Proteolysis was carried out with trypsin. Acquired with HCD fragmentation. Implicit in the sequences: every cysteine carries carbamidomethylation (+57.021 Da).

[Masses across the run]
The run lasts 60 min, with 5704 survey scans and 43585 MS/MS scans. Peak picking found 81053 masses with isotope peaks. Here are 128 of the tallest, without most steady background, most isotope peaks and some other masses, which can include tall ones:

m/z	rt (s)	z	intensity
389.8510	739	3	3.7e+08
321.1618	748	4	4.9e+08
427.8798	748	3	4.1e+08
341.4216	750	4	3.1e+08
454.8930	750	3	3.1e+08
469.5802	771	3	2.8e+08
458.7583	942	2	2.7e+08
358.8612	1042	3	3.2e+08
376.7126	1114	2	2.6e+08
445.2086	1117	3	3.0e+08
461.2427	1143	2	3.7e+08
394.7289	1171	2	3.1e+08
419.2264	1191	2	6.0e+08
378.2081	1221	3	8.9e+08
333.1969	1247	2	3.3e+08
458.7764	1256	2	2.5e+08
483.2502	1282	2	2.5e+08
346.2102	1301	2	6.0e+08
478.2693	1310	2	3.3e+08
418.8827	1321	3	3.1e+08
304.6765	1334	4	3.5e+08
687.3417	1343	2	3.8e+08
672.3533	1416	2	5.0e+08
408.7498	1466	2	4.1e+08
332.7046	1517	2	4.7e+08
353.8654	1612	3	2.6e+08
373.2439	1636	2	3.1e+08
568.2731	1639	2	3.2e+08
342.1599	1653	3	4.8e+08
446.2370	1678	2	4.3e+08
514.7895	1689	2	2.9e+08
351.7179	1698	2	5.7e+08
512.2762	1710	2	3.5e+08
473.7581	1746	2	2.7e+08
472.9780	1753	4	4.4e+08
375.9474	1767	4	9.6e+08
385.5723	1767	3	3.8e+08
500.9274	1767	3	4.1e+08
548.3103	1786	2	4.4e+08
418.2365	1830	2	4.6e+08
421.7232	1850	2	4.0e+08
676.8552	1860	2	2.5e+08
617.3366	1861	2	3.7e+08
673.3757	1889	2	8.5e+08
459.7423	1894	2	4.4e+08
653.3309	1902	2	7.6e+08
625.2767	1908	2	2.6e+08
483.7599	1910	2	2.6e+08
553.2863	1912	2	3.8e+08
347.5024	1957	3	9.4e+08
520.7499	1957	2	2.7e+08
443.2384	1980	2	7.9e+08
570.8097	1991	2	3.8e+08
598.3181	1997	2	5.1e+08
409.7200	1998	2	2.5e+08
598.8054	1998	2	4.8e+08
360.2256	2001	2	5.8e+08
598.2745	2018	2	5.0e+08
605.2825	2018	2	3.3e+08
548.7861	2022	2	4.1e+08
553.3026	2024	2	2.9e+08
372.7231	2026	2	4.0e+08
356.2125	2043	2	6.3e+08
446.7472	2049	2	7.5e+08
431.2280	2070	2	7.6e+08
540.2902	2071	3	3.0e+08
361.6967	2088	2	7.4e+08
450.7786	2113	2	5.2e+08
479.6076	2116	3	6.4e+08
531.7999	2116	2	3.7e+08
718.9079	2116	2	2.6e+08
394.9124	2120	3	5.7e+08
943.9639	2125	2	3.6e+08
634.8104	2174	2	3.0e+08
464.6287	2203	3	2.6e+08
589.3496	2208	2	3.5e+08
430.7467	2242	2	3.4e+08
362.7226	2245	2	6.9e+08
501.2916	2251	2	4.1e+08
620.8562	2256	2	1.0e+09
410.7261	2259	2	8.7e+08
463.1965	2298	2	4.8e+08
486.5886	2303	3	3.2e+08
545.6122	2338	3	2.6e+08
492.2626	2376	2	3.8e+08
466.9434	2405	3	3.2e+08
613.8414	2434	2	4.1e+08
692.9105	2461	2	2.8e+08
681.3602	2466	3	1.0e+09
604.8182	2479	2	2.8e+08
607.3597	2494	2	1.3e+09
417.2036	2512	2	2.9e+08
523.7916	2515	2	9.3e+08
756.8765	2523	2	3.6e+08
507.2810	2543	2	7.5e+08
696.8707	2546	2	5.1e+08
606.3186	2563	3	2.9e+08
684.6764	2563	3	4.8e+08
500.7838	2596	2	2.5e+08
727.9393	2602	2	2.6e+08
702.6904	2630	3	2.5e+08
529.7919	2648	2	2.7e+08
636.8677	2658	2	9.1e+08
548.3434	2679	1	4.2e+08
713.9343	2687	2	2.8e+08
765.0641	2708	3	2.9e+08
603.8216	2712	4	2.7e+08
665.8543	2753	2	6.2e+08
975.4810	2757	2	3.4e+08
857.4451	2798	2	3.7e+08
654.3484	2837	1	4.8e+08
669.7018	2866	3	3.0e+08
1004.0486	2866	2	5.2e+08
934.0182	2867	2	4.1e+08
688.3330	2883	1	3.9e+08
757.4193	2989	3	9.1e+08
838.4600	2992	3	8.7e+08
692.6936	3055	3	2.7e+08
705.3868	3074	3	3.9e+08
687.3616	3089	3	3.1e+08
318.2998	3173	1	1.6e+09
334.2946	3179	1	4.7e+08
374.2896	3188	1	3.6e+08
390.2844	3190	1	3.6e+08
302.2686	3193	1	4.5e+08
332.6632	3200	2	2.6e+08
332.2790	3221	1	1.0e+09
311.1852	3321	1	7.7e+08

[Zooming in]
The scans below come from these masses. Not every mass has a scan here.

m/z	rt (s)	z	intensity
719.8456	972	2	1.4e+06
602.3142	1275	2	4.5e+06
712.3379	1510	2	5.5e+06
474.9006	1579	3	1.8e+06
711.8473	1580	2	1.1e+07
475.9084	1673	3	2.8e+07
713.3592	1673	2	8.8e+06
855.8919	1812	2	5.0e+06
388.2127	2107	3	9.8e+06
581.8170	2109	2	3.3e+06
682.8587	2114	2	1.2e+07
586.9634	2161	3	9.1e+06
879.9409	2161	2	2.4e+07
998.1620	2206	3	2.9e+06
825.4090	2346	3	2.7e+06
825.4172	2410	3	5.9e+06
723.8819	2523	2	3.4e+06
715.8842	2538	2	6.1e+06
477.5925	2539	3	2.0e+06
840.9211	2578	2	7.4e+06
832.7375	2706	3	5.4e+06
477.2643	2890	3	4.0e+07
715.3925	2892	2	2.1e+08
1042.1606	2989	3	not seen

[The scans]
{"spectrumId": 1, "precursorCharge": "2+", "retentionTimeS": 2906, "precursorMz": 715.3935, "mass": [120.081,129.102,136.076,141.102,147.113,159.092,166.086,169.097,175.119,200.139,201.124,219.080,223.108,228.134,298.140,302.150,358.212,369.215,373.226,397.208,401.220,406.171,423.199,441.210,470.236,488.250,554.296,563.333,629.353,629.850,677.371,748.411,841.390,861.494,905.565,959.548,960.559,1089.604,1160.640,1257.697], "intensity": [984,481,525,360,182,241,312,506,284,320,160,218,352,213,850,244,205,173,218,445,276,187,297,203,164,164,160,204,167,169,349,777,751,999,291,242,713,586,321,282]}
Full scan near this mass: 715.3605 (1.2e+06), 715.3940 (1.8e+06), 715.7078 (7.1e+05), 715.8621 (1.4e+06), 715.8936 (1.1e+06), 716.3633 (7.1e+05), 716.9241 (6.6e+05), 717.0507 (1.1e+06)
Sequences that fit:
* ATPAEVLANAFGLR (confidence 0.99)
Annotated peaks: imm F at 120.081 | y1 at 175.119 | internal-PAE at 298.140 | internal-PAEV at 397.208 | y5 at 563.333 | y12(2+) at 629.353 | y12(2+) M+1 at 629.850 | y6 at 677.371 | y7 at 748.411 | y8 at 861.494 | y9 at 960.559 | y10 at 1089.604 | y11 at 1160.640 | y12 at 1257.697

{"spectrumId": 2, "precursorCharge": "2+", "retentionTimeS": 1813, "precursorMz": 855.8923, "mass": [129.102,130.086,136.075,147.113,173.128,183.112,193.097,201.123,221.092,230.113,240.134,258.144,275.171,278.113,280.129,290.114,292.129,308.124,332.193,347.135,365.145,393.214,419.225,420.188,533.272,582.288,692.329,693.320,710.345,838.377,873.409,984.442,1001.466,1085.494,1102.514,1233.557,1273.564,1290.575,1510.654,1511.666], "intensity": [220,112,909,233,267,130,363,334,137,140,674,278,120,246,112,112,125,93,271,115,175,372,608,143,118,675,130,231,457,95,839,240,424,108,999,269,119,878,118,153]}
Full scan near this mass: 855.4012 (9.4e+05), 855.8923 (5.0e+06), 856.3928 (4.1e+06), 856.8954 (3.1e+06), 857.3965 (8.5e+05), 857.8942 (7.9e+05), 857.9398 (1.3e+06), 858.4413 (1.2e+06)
Sequences that fit:
* LSGYGMTQYQYSGQK (confidence 0.99)
Annotated peaks: y1-H2O at 129.102 | y1-NH3 at 130.086 | imm Y at 136.075 | y1 at 147.113 | a2 at 173.128 | b2-H2O at 183.112 | internal-GY-CO at 193.097 | b2 at 201.123 | internal-GY at 221.092 | internal-TQ at 230.113 | b3-H2O at 240.134 | b3 at 258.144 | y2 at 275.171 | internal-GYG at 278.113 | internal-GMT at 290.114 | internal-QY at 292.129 | internal-SGY at 308.124 | y3 at 332.193 | internal-SGYG at 365.145 | y4 at 419.225 | internal-QYQ at 420.188 | y5 at 582.288 | y6-H2O at 692.329 | y6-NH3 at 693.320 | y6 at 710.345 | b8 at 838.377 | y7 at 873.409 | y8-NH3 at 984.442 | y8 at 1001.466 | y9-NH3 at 1085.494 | y9 at 1102.514 | y10 at 1233.557 | y11 at 1290.575 | y13 at 1510.654 | y13 M+1 at 1511.666

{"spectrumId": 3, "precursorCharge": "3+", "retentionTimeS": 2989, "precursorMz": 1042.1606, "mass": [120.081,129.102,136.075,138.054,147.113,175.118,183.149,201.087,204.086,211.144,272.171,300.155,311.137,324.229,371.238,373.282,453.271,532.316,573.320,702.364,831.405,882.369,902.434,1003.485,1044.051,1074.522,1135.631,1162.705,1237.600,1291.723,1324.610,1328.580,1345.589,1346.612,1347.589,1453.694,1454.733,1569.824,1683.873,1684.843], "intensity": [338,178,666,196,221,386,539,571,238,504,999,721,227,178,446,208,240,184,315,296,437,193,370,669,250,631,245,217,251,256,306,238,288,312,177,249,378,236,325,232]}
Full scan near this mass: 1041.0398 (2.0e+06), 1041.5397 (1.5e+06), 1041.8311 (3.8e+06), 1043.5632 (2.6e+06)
Sequences that fit:
* YFLMNWN(deam)YGGVPLIESYATAEEAMVPR picked at isotope +2 (confidence 0.40)
* YFLMN(deam)WNYGGVPLIESYATAEEAMVPR picked at isotope +2 (confidence 0.35)
* YFLMNWNYGGVPLIESYATAEEAMVPR picked at isotope +3 (confidence 0.05)
* YFLMNWNYGGVPIIESYATAEEAMVPR picked at isotope +3 (confidence 0.05)
Annotated peaks under the best match: imm F at 120.081 | imm Y at 136.075 | y1 at 175.118 | internal-PL-CO at 183.149 | internal-AE at 201.087 | internal-PL at 211.144 | y2 at 272.171 | b2 at 311.137 | internal-PLI at 324.229 | y3 at 371.238 | internal-PLIE at 453.271 | y5 at 573.320 | y6 at 702.364 | y7 at 831.405 | y8 at 902.434 | y9 at 1003.485 | y10 at 1074.522 | y11 at 1237.600 | y12 at 1324.610 | b11-H2O at 1328.580 | b11 at 1346.612

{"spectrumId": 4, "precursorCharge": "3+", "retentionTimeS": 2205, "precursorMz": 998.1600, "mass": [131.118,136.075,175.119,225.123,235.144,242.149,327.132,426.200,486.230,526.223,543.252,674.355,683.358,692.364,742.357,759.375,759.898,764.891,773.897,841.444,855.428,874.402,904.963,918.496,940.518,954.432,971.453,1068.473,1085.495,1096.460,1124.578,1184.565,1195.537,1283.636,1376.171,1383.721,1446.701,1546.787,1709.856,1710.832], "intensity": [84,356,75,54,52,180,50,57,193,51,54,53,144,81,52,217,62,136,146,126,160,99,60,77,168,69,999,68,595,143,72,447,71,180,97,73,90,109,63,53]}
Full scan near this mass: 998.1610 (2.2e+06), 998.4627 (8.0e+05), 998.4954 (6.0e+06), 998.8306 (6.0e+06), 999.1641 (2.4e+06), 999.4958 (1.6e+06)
Sequences that fit:
* LQSGDALRVPSGTTYYVVNPDNNENLR (confidence 0.99)
Annotated peaks: imm Y at 136.075 | y1 at 175.119 | b2-NH3 at 225.123 | b2 at 242.149 | internal-YY at 327.132 | internal-YYV at 426.200 | y8(2+) at 486.230 | y9(2+) at 543.252 | b14-H2O(2+) at 683.358 | b14(2+) at 692.364 | y6 at 759.375 | b15-H2O(2+) at 764.891 | b15(2+) at 773.897 | b8 at 841.444 | b16(2+) at 855.428 | y7 at 874.402 | b17(2+) at 904.963 | b9 at 940.518 | y8-NH3 at 954.432 | y8 at 971.453 | y9-NH3 at 1068.473 | y9 at 1085.495 | y10 at 1184.565 | y11 at 1283.636 | y25(2+) at 1376.171 | b14 at 1383.721 | y12 at 1446.701 | b15 at 1546.787 | b16 at 1709.856

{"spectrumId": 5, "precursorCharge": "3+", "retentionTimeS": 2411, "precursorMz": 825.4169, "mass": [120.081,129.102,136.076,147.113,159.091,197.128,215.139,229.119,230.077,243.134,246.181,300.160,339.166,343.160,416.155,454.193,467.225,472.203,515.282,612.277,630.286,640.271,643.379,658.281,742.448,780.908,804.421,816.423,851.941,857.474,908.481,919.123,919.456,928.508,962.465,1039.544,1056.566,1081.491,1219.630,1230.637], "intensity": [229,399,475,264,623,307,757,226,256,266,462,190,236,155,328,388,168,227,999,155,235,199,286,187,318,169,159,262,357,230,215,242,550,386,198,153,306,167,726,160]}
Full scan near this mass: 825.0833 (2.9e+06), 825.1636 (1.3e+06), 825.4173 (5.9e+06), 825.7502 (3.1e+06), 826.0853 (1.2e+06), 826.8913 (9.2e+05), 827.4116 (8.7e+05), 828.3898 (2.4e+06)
Sequences that fit:
* EINDWIAAGNGIYQADVKPGDVK picked at isotope +1 (confidence 0.99)
Annotated peaks: y1-H2O at 129.102 | imm Y at 136.076 | y1 at 147.113 | imm W at 159.091 | a2 at 215.139 | internal-ND at 230.077 | b2 at 243.134 | y2 at 246.181 | b3-H2O at 339.166 | internal-IND at 343.160 | internal-NDW at 416.155 | b4-H2O at 454.193 | b4 at 472.203 | y5 at 515.282 | a5 at 630.286 | b5-H2O at 640.271 | y6 at 643.379 | b5 at 658.281 | y7 at 742.448 | y15(2+) at 780.908 | y16(2+) at 816.423 | y17(2+) at 851.941 | y8 at 857.474 | y18(2+) at 908.481 | y9 at 928.508 | y10-NH3 at 1039.544 | y10 at 1056.566 | y11 at 1219.630

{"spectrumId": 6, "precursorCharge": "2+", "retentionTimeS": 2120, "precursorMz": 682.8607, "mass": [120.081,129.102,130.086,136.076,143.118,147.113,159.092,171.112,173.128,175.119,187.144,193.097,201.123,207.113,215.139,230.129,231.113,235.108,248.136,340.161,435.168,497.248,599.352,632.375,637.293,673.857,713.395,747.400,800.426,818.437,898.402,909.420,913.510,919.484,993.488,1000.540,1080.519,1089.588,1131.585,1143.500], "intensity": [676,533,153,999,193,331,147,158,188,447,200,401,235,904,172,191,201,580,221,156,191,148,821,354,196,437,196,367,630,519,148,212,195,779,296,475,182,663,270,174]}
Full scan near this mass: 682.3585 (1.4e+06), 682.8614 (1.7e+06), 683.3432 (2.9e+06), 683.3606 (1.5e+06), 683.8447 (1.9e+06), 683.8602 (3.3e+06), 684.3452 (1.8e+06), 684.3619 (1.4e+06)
Sequences that fit:
* QFGLTADATIATR (confidence 0.99)
Annotated peaks: imm F at 120.081 | y1 at 175.119 | a2 at 248.136 | y6 at 632.375 | p-H2O(2+) at 673.857 | y7 at 747.400 | y8-H2O at 800.426 | y8 at 818.437 | y9 at 919.484 | y11 at 1089.588

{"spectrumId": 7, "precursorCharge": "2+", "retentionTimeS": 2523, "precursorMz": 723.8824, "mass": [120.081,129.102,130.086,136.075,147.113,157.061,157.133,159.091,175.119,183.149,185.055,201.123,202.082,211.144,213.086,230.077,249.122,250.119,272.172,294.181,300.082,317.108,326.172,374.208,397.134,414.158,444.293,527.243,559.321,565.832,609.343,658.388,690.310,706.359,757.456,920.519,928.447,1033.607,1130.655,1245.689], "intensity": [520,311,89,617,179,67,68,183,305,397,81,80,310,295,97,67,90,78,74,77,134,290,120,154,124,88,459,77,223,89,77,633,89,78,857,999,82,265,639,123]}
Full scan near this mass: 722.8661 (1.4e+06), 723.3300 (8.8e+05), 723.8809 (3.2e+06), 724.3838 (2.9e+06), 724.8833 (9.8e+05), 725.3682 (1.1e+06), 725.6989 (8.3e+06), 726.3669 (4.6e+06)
Sequences that fit:
* SNDPLYVVDGIVR (confidence 0.99)
Annotated peaks: imm Y at 136.075 | y1 at 175.119 | internal-PL-CO at 183.149 | b2-NH3 at 185.055 | b2 at 202.082 | internal-PL at 211.144 | internal-DP at 213.086 | internal-ND at 230.077 | b3-NH3 at 300.082 | b3 at 317.108 | internal-DPL at 326.172 | internal-PLY at 374.208 | b4-NH3 at 397.134 | b4 at 414.158 | y4 at 444.293 | b5 at 527.243 | y5 at 559.321 | y10(2+) at 565.832 | y6 at 658.388 | b6 at 690.310 | y7 at 757.456 | y8 at 920.519 | y9 at 1033.607 | y10 at 1130.655 | y11 at 1245.689

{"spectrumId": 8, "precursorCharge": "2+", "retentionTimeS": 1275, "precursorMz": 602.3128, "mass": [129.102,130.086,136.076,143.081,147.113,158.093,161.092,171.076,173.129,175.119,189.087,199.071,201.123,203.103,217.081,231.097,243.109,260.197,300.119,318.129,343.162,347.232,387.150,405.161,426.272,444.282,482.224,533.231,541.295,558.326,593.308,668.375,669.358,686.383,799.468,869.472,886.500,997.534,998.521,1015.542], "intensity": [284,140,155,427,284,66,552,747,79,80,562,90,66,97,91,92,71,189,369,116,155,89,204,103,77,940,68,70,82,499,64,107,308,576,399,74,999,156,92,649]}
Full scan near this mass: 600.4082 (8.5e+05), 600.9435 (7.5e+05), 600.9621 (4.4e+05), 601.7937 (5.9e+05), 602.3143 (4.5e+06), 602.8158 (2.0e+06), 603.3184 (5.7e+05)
Sequences that fit:
* STESLQNPSLK (confidence 0.99)
Annotated peaks: y1-H2O at 129.102 | y1-NH3 at 130.086 | y1 at 147.113 | a2 at 161.092 | b2-H2O at 171.076 | internal-SL-CO at 173.129 | b2 at 189.087 | internal-ES-H2O at 199.071 | internal-SL at 201.123 | internal-TE-CO at 203.103 | internal-ES at 217.081 | internal-TE at 231.097 | internal-QN at 243.109 | y2 at 260.197 | b3-H2O at 300.119 | b3 at 318.129 | y3 at 347.232 | b4-H2O at 387.150 | b4 at 405.161 | y4-H2O at 426.272 | y4 at 444.282 | y5-NH3 at 541.295 | y5 at 558.326 | p-H2O(2+) at 593.308 | y6-H2O at 668.375 | y6-NH3 at 669.358 | y6 at 686.383 | y7 at 799.468 | y8-NH3 at 869.472 | y8 at 886.500 | y9-H2O at 997.534 | y9-NH3 at 998.521 | y9 at 1015.542

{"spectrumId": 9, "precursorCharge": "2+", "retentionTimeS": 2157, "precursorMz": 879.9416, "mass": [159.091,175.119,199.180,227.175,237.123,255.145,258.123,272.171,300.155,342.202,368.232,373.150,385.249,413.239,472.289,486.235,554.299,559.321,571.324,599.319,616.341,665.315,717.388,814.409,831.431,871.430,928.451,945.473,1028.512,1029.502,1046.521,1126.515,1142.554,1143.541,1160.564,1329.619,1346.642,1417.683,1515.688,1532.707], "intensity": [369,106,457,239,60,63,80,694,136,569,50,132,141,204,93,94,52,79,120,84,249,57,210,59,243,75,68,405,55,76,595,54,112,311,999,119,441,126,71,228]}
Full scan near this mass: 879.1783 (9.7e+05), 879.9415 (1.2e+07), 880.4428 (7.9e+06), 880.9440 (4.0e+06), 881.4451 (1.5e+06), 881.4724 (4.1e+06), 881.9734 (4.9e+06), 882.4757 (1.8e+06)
Sequences that fit:
* LLDAWNTNNTGSSIPR (confidence 0.99)
Annotated peaks: imm W at 159.091 | y1 at 175.119 | a2 at 199.180 | b2 at 227.175 | y2-NH3 at 255.145 | internal-AW at 258.123 | y2 at 272.171 | internal-LDA at 300.155 | b3 at 342.202 | y3-NH3 at 368.232 | internal-DAW at 373.150 | b4 at 413.239 | y4 at 472.289 | internal-LDAW at 486.235 | y5 at 559.321 | a5 at 571.324 | b5 at 599.319 | y6 at 616.341 | y12-NH3(2+) at 665.315 | y7 at 717.388 | b7 at 814.409 | y8 at 831.431 | p-NH3(2+) at 871.430 | b8 at 928.451 | y9 at 945.473 | y10-H2O at 1028.512 | y10-NH3 at 1029.502 | y10 at 1046.521 | b10-NH3 at 1126.515 | y11-H2O at 1142.554 | b10 at 1143.541 | y11 at 1160.564 | y12-NH3 at 1329.619 | y12 at 1346.642 | y13 at 1417.683 | y14-NH3 at 1515.688 | y14 at 1532.707

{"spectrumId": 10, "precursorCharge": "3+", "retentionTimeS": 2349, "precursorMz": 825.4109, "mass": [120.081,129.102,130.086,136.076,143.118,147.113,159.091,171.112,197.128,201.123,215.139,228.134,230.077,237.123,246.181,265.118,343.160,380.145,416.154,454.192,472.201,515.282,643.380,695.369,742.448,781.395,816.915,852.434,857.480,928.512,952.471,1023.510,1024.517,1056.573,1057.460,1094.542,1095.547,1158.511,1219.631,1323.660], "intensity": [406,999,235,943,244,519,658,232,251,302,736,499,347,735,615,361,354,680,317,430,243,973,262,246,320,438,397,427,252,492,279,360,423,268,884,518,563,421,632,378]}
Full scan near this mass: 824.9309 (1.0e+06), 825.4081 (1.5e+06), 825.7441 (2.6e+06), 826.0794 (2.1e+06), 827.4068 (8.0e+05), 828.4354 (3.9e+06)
Sequences that fit:
* EINDWIAAGN(deam)GIYQADVKPGDVK (confidence 0.98)
Annotated peaks: y1-H2O at 129.102 | y1-NH3 at 130.086 | imm Y at 136.076 | internal-GI-CO at 143.118 | y1 at 147.113 | imm W at 159.091 | internal-GI at 171.112 | a2 at 215.139 | internal-IN at 228.134 | internal-ND at 230.077 | y2 at 246.181 | internal-IND at 343.160 | internal-NDW at 416.154 | b4-H2O at 454.192 | b4 at 472.201 | y5 at 515.282 | y6 at 643.380 | y13(2+) at 695.369 | y7 at 742.448 | y15(2+) at 781.395 | y16(2+) at 816.915 | y17(2+) at 852.434 | y8 at 857.480 | y9 at 928.512 | y10 at 1056.573 | y11 at 1219.631

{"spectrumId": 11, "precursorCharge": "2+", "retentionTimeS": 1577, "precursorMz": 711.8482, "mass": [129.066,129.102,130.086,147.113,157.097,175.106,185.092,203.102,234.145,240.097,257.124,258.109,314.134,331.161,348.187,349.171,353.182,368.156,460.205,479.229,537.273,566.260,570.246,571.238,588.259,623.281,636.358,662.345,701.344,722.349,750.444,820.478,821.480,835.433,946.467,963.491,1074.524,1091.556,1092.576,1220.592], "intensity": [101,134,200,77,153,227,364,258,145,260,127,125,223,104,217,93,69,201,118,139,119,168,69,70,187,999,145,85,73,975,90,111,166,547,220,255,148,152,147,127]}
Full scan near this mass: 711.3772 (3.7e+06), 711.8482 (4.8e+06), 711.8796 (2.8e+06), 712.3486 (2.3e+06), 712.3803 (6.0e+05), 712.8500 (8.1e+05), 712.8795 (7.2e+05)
Sequences that fit:
* TTEQQIVGSMNSK (confidence 0.99)
Annotated peaks: y1-H2O at 129.102 | y1-NH3 at 130.086 | y1 at 147.113 | internal-VG at 157.097 | a2 at 175.106 | b2-H2O at 185.092 | b2 at 203.102 | y2 at 234.145 | internal-EQ-H2O at 240.097 | internal-QQ at 257.124 | internal-EQ at 258.109 | b3-H2O at 314.134 | y3-NH3 at 331.161 | y3 at 348.187 | b4 at 460.205 | y4 at 479.229 | y10-H2O(2+) at 537.273 | y5 at 566.260 | b5-H2O at 570.246 | b5-NH3 at 571.238 | b5 at 588.259 | y6 at 623.281 | b6 at 701.344 | y7 at 722.349 | y8 at 835.433 | y9-NH3 at 946.467 | y9 at 963.491 | y10-NH3 at 1074.524 | y10 at 1091.556 | y11 at 1220.592

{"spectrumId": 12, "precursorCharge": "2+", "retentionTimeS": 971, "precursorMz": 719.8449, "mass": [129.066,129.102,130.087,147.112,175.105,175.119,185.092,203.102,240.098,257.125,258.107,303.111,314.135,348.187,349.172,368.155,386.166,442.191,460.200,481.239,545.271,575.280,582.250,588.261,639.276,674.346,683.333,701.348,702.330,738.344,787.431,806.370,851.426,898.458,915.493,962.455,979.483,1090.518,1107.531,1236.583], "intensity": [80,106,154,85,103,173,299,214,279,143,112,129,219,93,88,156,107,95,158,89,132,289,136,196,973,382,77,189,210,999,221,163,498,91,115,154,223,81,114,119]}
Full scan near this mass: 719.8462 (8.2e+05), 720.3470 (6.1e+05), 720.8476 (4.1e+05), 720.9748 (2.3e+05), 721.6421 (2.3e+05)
Compared with scan 11, the neutral mass is about 15.99 Da heavier. Shared peaks include scan 11's b2, b4, b5, b6, y1 and y3. Shifted by that mass: scan 11's y5 to 582.250, y6 to 639.276, y7 to 738.344, y8 to 851.426, y9 to 979.483.
Sequences that fit:
* TTEQQIVGSM(ox)NSK (confidence 0.99)
Annotated peaks: y1-H2O at 129.102 | y1-NH3 at 130.087 | y1 at 147.112 | a2 at 175.105 | b2-H2O at 185.092 | b2 at 203.102 | internal-EQ-H2O at 240.098 | internal-QQ at 257.125 | internal-EQ at 258.107 | b3-H2O at 314.135 | y3 at 348.187 | internal-EQQ-H2O at 368.155 | internal-EQQ at 386.166 | b4-H2O at 442.191 | b4 at 460.200 | y9-H2O(2+) at 481.239 | y10-H2O(2+) at 545.271 | y6-CH4SO at 575.280 | y5 at 582.250 | b5 at 588.261 | y6 at 639.276 | y7-CH4SO at 674.346 | b6-H2O at 683.333 | b6 at 701.348 | y7 at 738.344 | y8-CH4SO at 787.431 | y8 at 851.426 | y9-NH3 at 962.455 | y9 at 979.483 | y10-NH3 at 1090.518 | y10 at 1107.531 | y11 at 1236.583

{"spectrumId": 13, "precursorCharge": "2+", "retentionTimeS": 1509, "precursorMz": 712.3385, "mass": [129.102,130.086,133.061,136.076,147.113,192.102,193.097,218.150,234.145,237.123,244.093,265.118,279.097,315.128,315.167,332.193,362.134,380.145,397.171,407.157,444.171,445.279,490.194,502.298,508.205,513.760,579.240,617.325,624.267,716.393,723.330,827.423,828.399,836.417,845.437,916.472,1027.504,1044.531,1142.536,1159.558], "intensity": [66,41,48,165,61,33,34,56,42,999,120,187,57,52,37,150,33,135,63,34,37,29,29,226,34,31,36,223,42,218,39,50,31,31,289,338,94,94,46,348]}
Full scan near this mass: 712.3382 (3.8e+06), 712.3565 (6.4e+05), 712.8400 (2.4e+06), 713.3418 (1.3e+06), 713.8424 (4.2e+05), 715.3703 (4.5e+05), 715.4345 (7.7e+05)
Against scan 11, this peptide measures about 0.98 Da heavier. Recurring here: that scan's y1 and y2. Shifted by that mass: that scan's y6 to 624.267, y7 to 723.330, y8 to 836.417.
Sequences that fit:
* TTEQQIVGSMN(deam)SK (confidence 0.80)
Annotated peaks: y1-H2O at 129.102 | y1-NH3 at 130.086 | y1 at 147.113 | y2 at 234.145 | y6 at 624.267 | y7 at 723.330 | y8 at 836.417

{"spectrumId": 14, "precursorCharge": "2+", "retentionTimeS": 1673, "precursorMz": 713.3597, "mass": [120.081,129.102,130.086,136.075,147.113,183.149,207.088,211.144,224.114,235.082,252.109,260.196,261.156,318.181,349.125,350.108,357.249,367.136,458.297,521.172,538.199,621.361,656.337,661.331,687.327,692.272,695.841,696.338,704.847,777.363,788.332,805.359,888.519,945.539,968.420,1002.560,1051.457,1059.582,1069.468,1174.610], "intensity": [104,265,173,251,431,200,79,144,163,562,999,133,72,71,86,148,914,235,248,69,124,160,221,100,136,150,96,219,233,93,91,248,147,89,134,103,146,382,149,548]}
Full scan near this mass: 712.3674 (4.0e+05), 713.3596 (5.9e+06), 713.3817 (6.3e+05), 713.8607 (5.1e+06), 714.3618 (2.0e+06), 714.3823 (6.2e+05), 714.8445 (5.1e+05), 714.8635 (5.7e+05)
Sequences that fit:
* NHDGGGPGIYTPLK (confidence 0.99)
Annotated peaks: y1-H2O at 129.102 | y1-NH3 at 130.086 | imm Y at 136.075 | y1 at 147.113 | internal-PL-CO at 183.149 | internal-PL at 211.144 | a2 at 224.114 | b2-NH3 at 235.082 | b2 at 252.109 | y2 at 260.196 | b3-H2O at 349.125 | b3-NH3 at 350.108 | y3 at 357.249 | b3 at 367.136 | y4 at 458.297 | b6-NH3 at 521.172 | b6 at 538.199 | y5 at 621.361 | y13(2+) at 656.337 | b8 at 692.272 | p-NH3(2+) at 704.847 | a9 at 777.363 | b9-NH3 at 788.332 | b9 at 805.359 | y8 at 888.519 | y9 at 945.539 | b10 at 968.420 | y10 at 1002.560 | b11-H2O at 1051.457 | y11 at 1059.582 | b11 at 1069.468 | y12 at 1174.610

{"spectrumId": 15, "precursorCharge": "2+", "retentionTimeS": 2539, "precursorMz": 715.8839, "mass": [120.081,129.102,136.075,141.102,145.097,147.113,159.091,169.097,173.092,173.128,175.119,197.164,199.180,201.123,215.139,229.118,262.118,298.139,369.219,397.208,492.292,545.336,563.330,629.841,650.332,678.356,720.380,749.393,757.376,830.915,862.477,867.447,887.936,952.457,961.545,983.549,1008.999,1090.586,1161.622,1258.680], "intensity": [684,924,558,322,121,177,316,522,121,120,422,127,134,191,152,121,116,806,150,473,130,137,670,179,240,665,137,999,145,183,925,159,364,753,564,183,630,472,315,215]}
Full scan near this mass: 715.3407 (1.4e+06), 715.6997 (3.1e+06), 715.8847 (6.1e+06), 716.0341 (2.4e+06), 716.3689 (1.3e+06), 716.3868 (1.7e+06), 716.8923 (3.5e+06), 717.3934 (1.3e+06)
Compared with scan 1, the neutral mass is about 0.98 Da heavier. Shared peaks include scan 1's y1 and y5. Shifted by that mass: that scan's y6 to 678.356, y7 to 749.393, y8 to 862.477, y9 to 961.545, y10 to 1090.586.
Sequences that fit:
* ATPAEVLAN(deam)AFGLR (confidence 0.99)
Annotated peaks: imm F at 120.081 | internal-PA-CO at 141.102 | a2 at 145.097 | internal-PA at 169.097 | b2 at 173.092 | y1 at 175.119 | internal-EV-CO at 201.123 | internal-EV at 229.118 | internal-PAE at 298.139 | internal-PAEV at 397.208 | y4 at 492.292 | y5 at 563.330 | y12(2+) at 629.841 | y6 at 678.356 | y7 at 749.393 | y8 at 862.477 | y9 at 961.545 | y10 at 1090.586 | y11 at 1161.622 | y12 at 1258.680

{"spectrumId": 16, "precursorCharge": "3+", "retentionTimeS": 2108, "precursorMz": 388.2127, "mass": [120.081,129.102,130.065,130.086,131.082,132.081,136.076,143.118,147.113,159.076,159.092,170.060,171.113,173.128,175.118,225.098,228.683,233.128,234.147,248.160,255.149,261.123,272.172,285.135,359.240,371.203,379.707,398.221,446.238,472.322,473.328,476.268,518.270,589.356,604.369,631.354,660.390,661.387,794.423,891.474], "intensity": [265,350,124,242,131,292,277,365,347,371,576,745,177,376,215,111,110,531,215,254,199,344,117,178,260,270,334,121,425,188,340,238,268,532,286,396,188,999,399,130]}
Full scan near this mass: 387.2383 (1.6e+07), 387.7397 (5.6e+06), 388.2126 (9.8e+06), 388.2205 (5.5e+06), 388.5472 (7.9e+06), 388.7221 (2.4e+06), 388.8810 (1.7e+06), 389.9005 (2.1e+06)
Sequences that fit:
* TGLPYIFHSK (confidence 0.99)
Annotated peaks: imm F at 120.081 | y1-H2O at 129.102 | y1-NH3 at 130.086 | a2 at 131.082 | imm Y at 136.076 | y1 at 147.113 | b2 at 159.076 | y2 at 234.147 | y3 at 371.203 | internal-IFH at 398.221 | y7(2+) at 446.238 | y4 at 518.270 | y5 at 631.354 | y6 at 794.423 | y7 at 891.474

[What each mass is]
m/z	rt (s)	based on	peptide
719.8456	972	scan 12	TTEQQIVGSM(ox)NSK
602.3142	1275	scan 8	STESLQNPSLK
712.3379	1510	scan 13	TTEQQIVGSMN(deam)SK (uncertain)
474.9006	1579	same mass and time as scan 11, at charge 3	TTEQQIVGSMNSK
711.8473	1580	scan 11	TTEQQIVGSMNSK
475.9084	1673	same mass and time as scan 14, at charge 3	NHDGGGPGIYTPLK
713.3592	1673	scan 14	NHDGGGPGIYTPLK
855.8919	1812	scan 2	LSGYGMTQYQYSGQK
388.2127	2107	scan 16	TGLPYIFHSK
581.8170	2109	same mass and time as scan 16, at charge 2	TGLPYIFHSK
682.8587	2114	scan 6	QFGLTADATIATR
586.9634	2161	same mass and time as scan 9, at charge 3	LLDAWNTNNTGSSIPR
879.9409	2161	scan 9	LLDAWNTNNTGSSIPR
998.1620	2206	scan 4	LQSGDALRVPSGTTYYVVNPDNNENLR
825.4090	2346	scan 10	EINDWIAAGN(deam)GIYQADVKPGDVK
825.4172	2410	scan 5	EINDWIAAGNGIYQADVKPGDVK picked at isotope +1
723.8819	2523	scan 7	SNDPLYVVDGIVR
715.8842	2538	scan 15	ATPAEVLAN(deam)AFGLR
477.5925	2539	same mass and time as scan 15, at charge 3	ATPAEVLAN(deam)AFGLR
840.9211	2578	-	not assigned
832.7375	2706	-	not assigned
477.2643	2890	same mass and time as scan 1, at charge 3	ATPAEVLANAFGLR
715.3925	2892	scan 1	ATPAEVLANAFGLR
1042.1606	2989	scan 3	YFLMNWN(deam)YGGVPLIESYATAEEAMVPR picked at isotope +2 (I or L uncertain)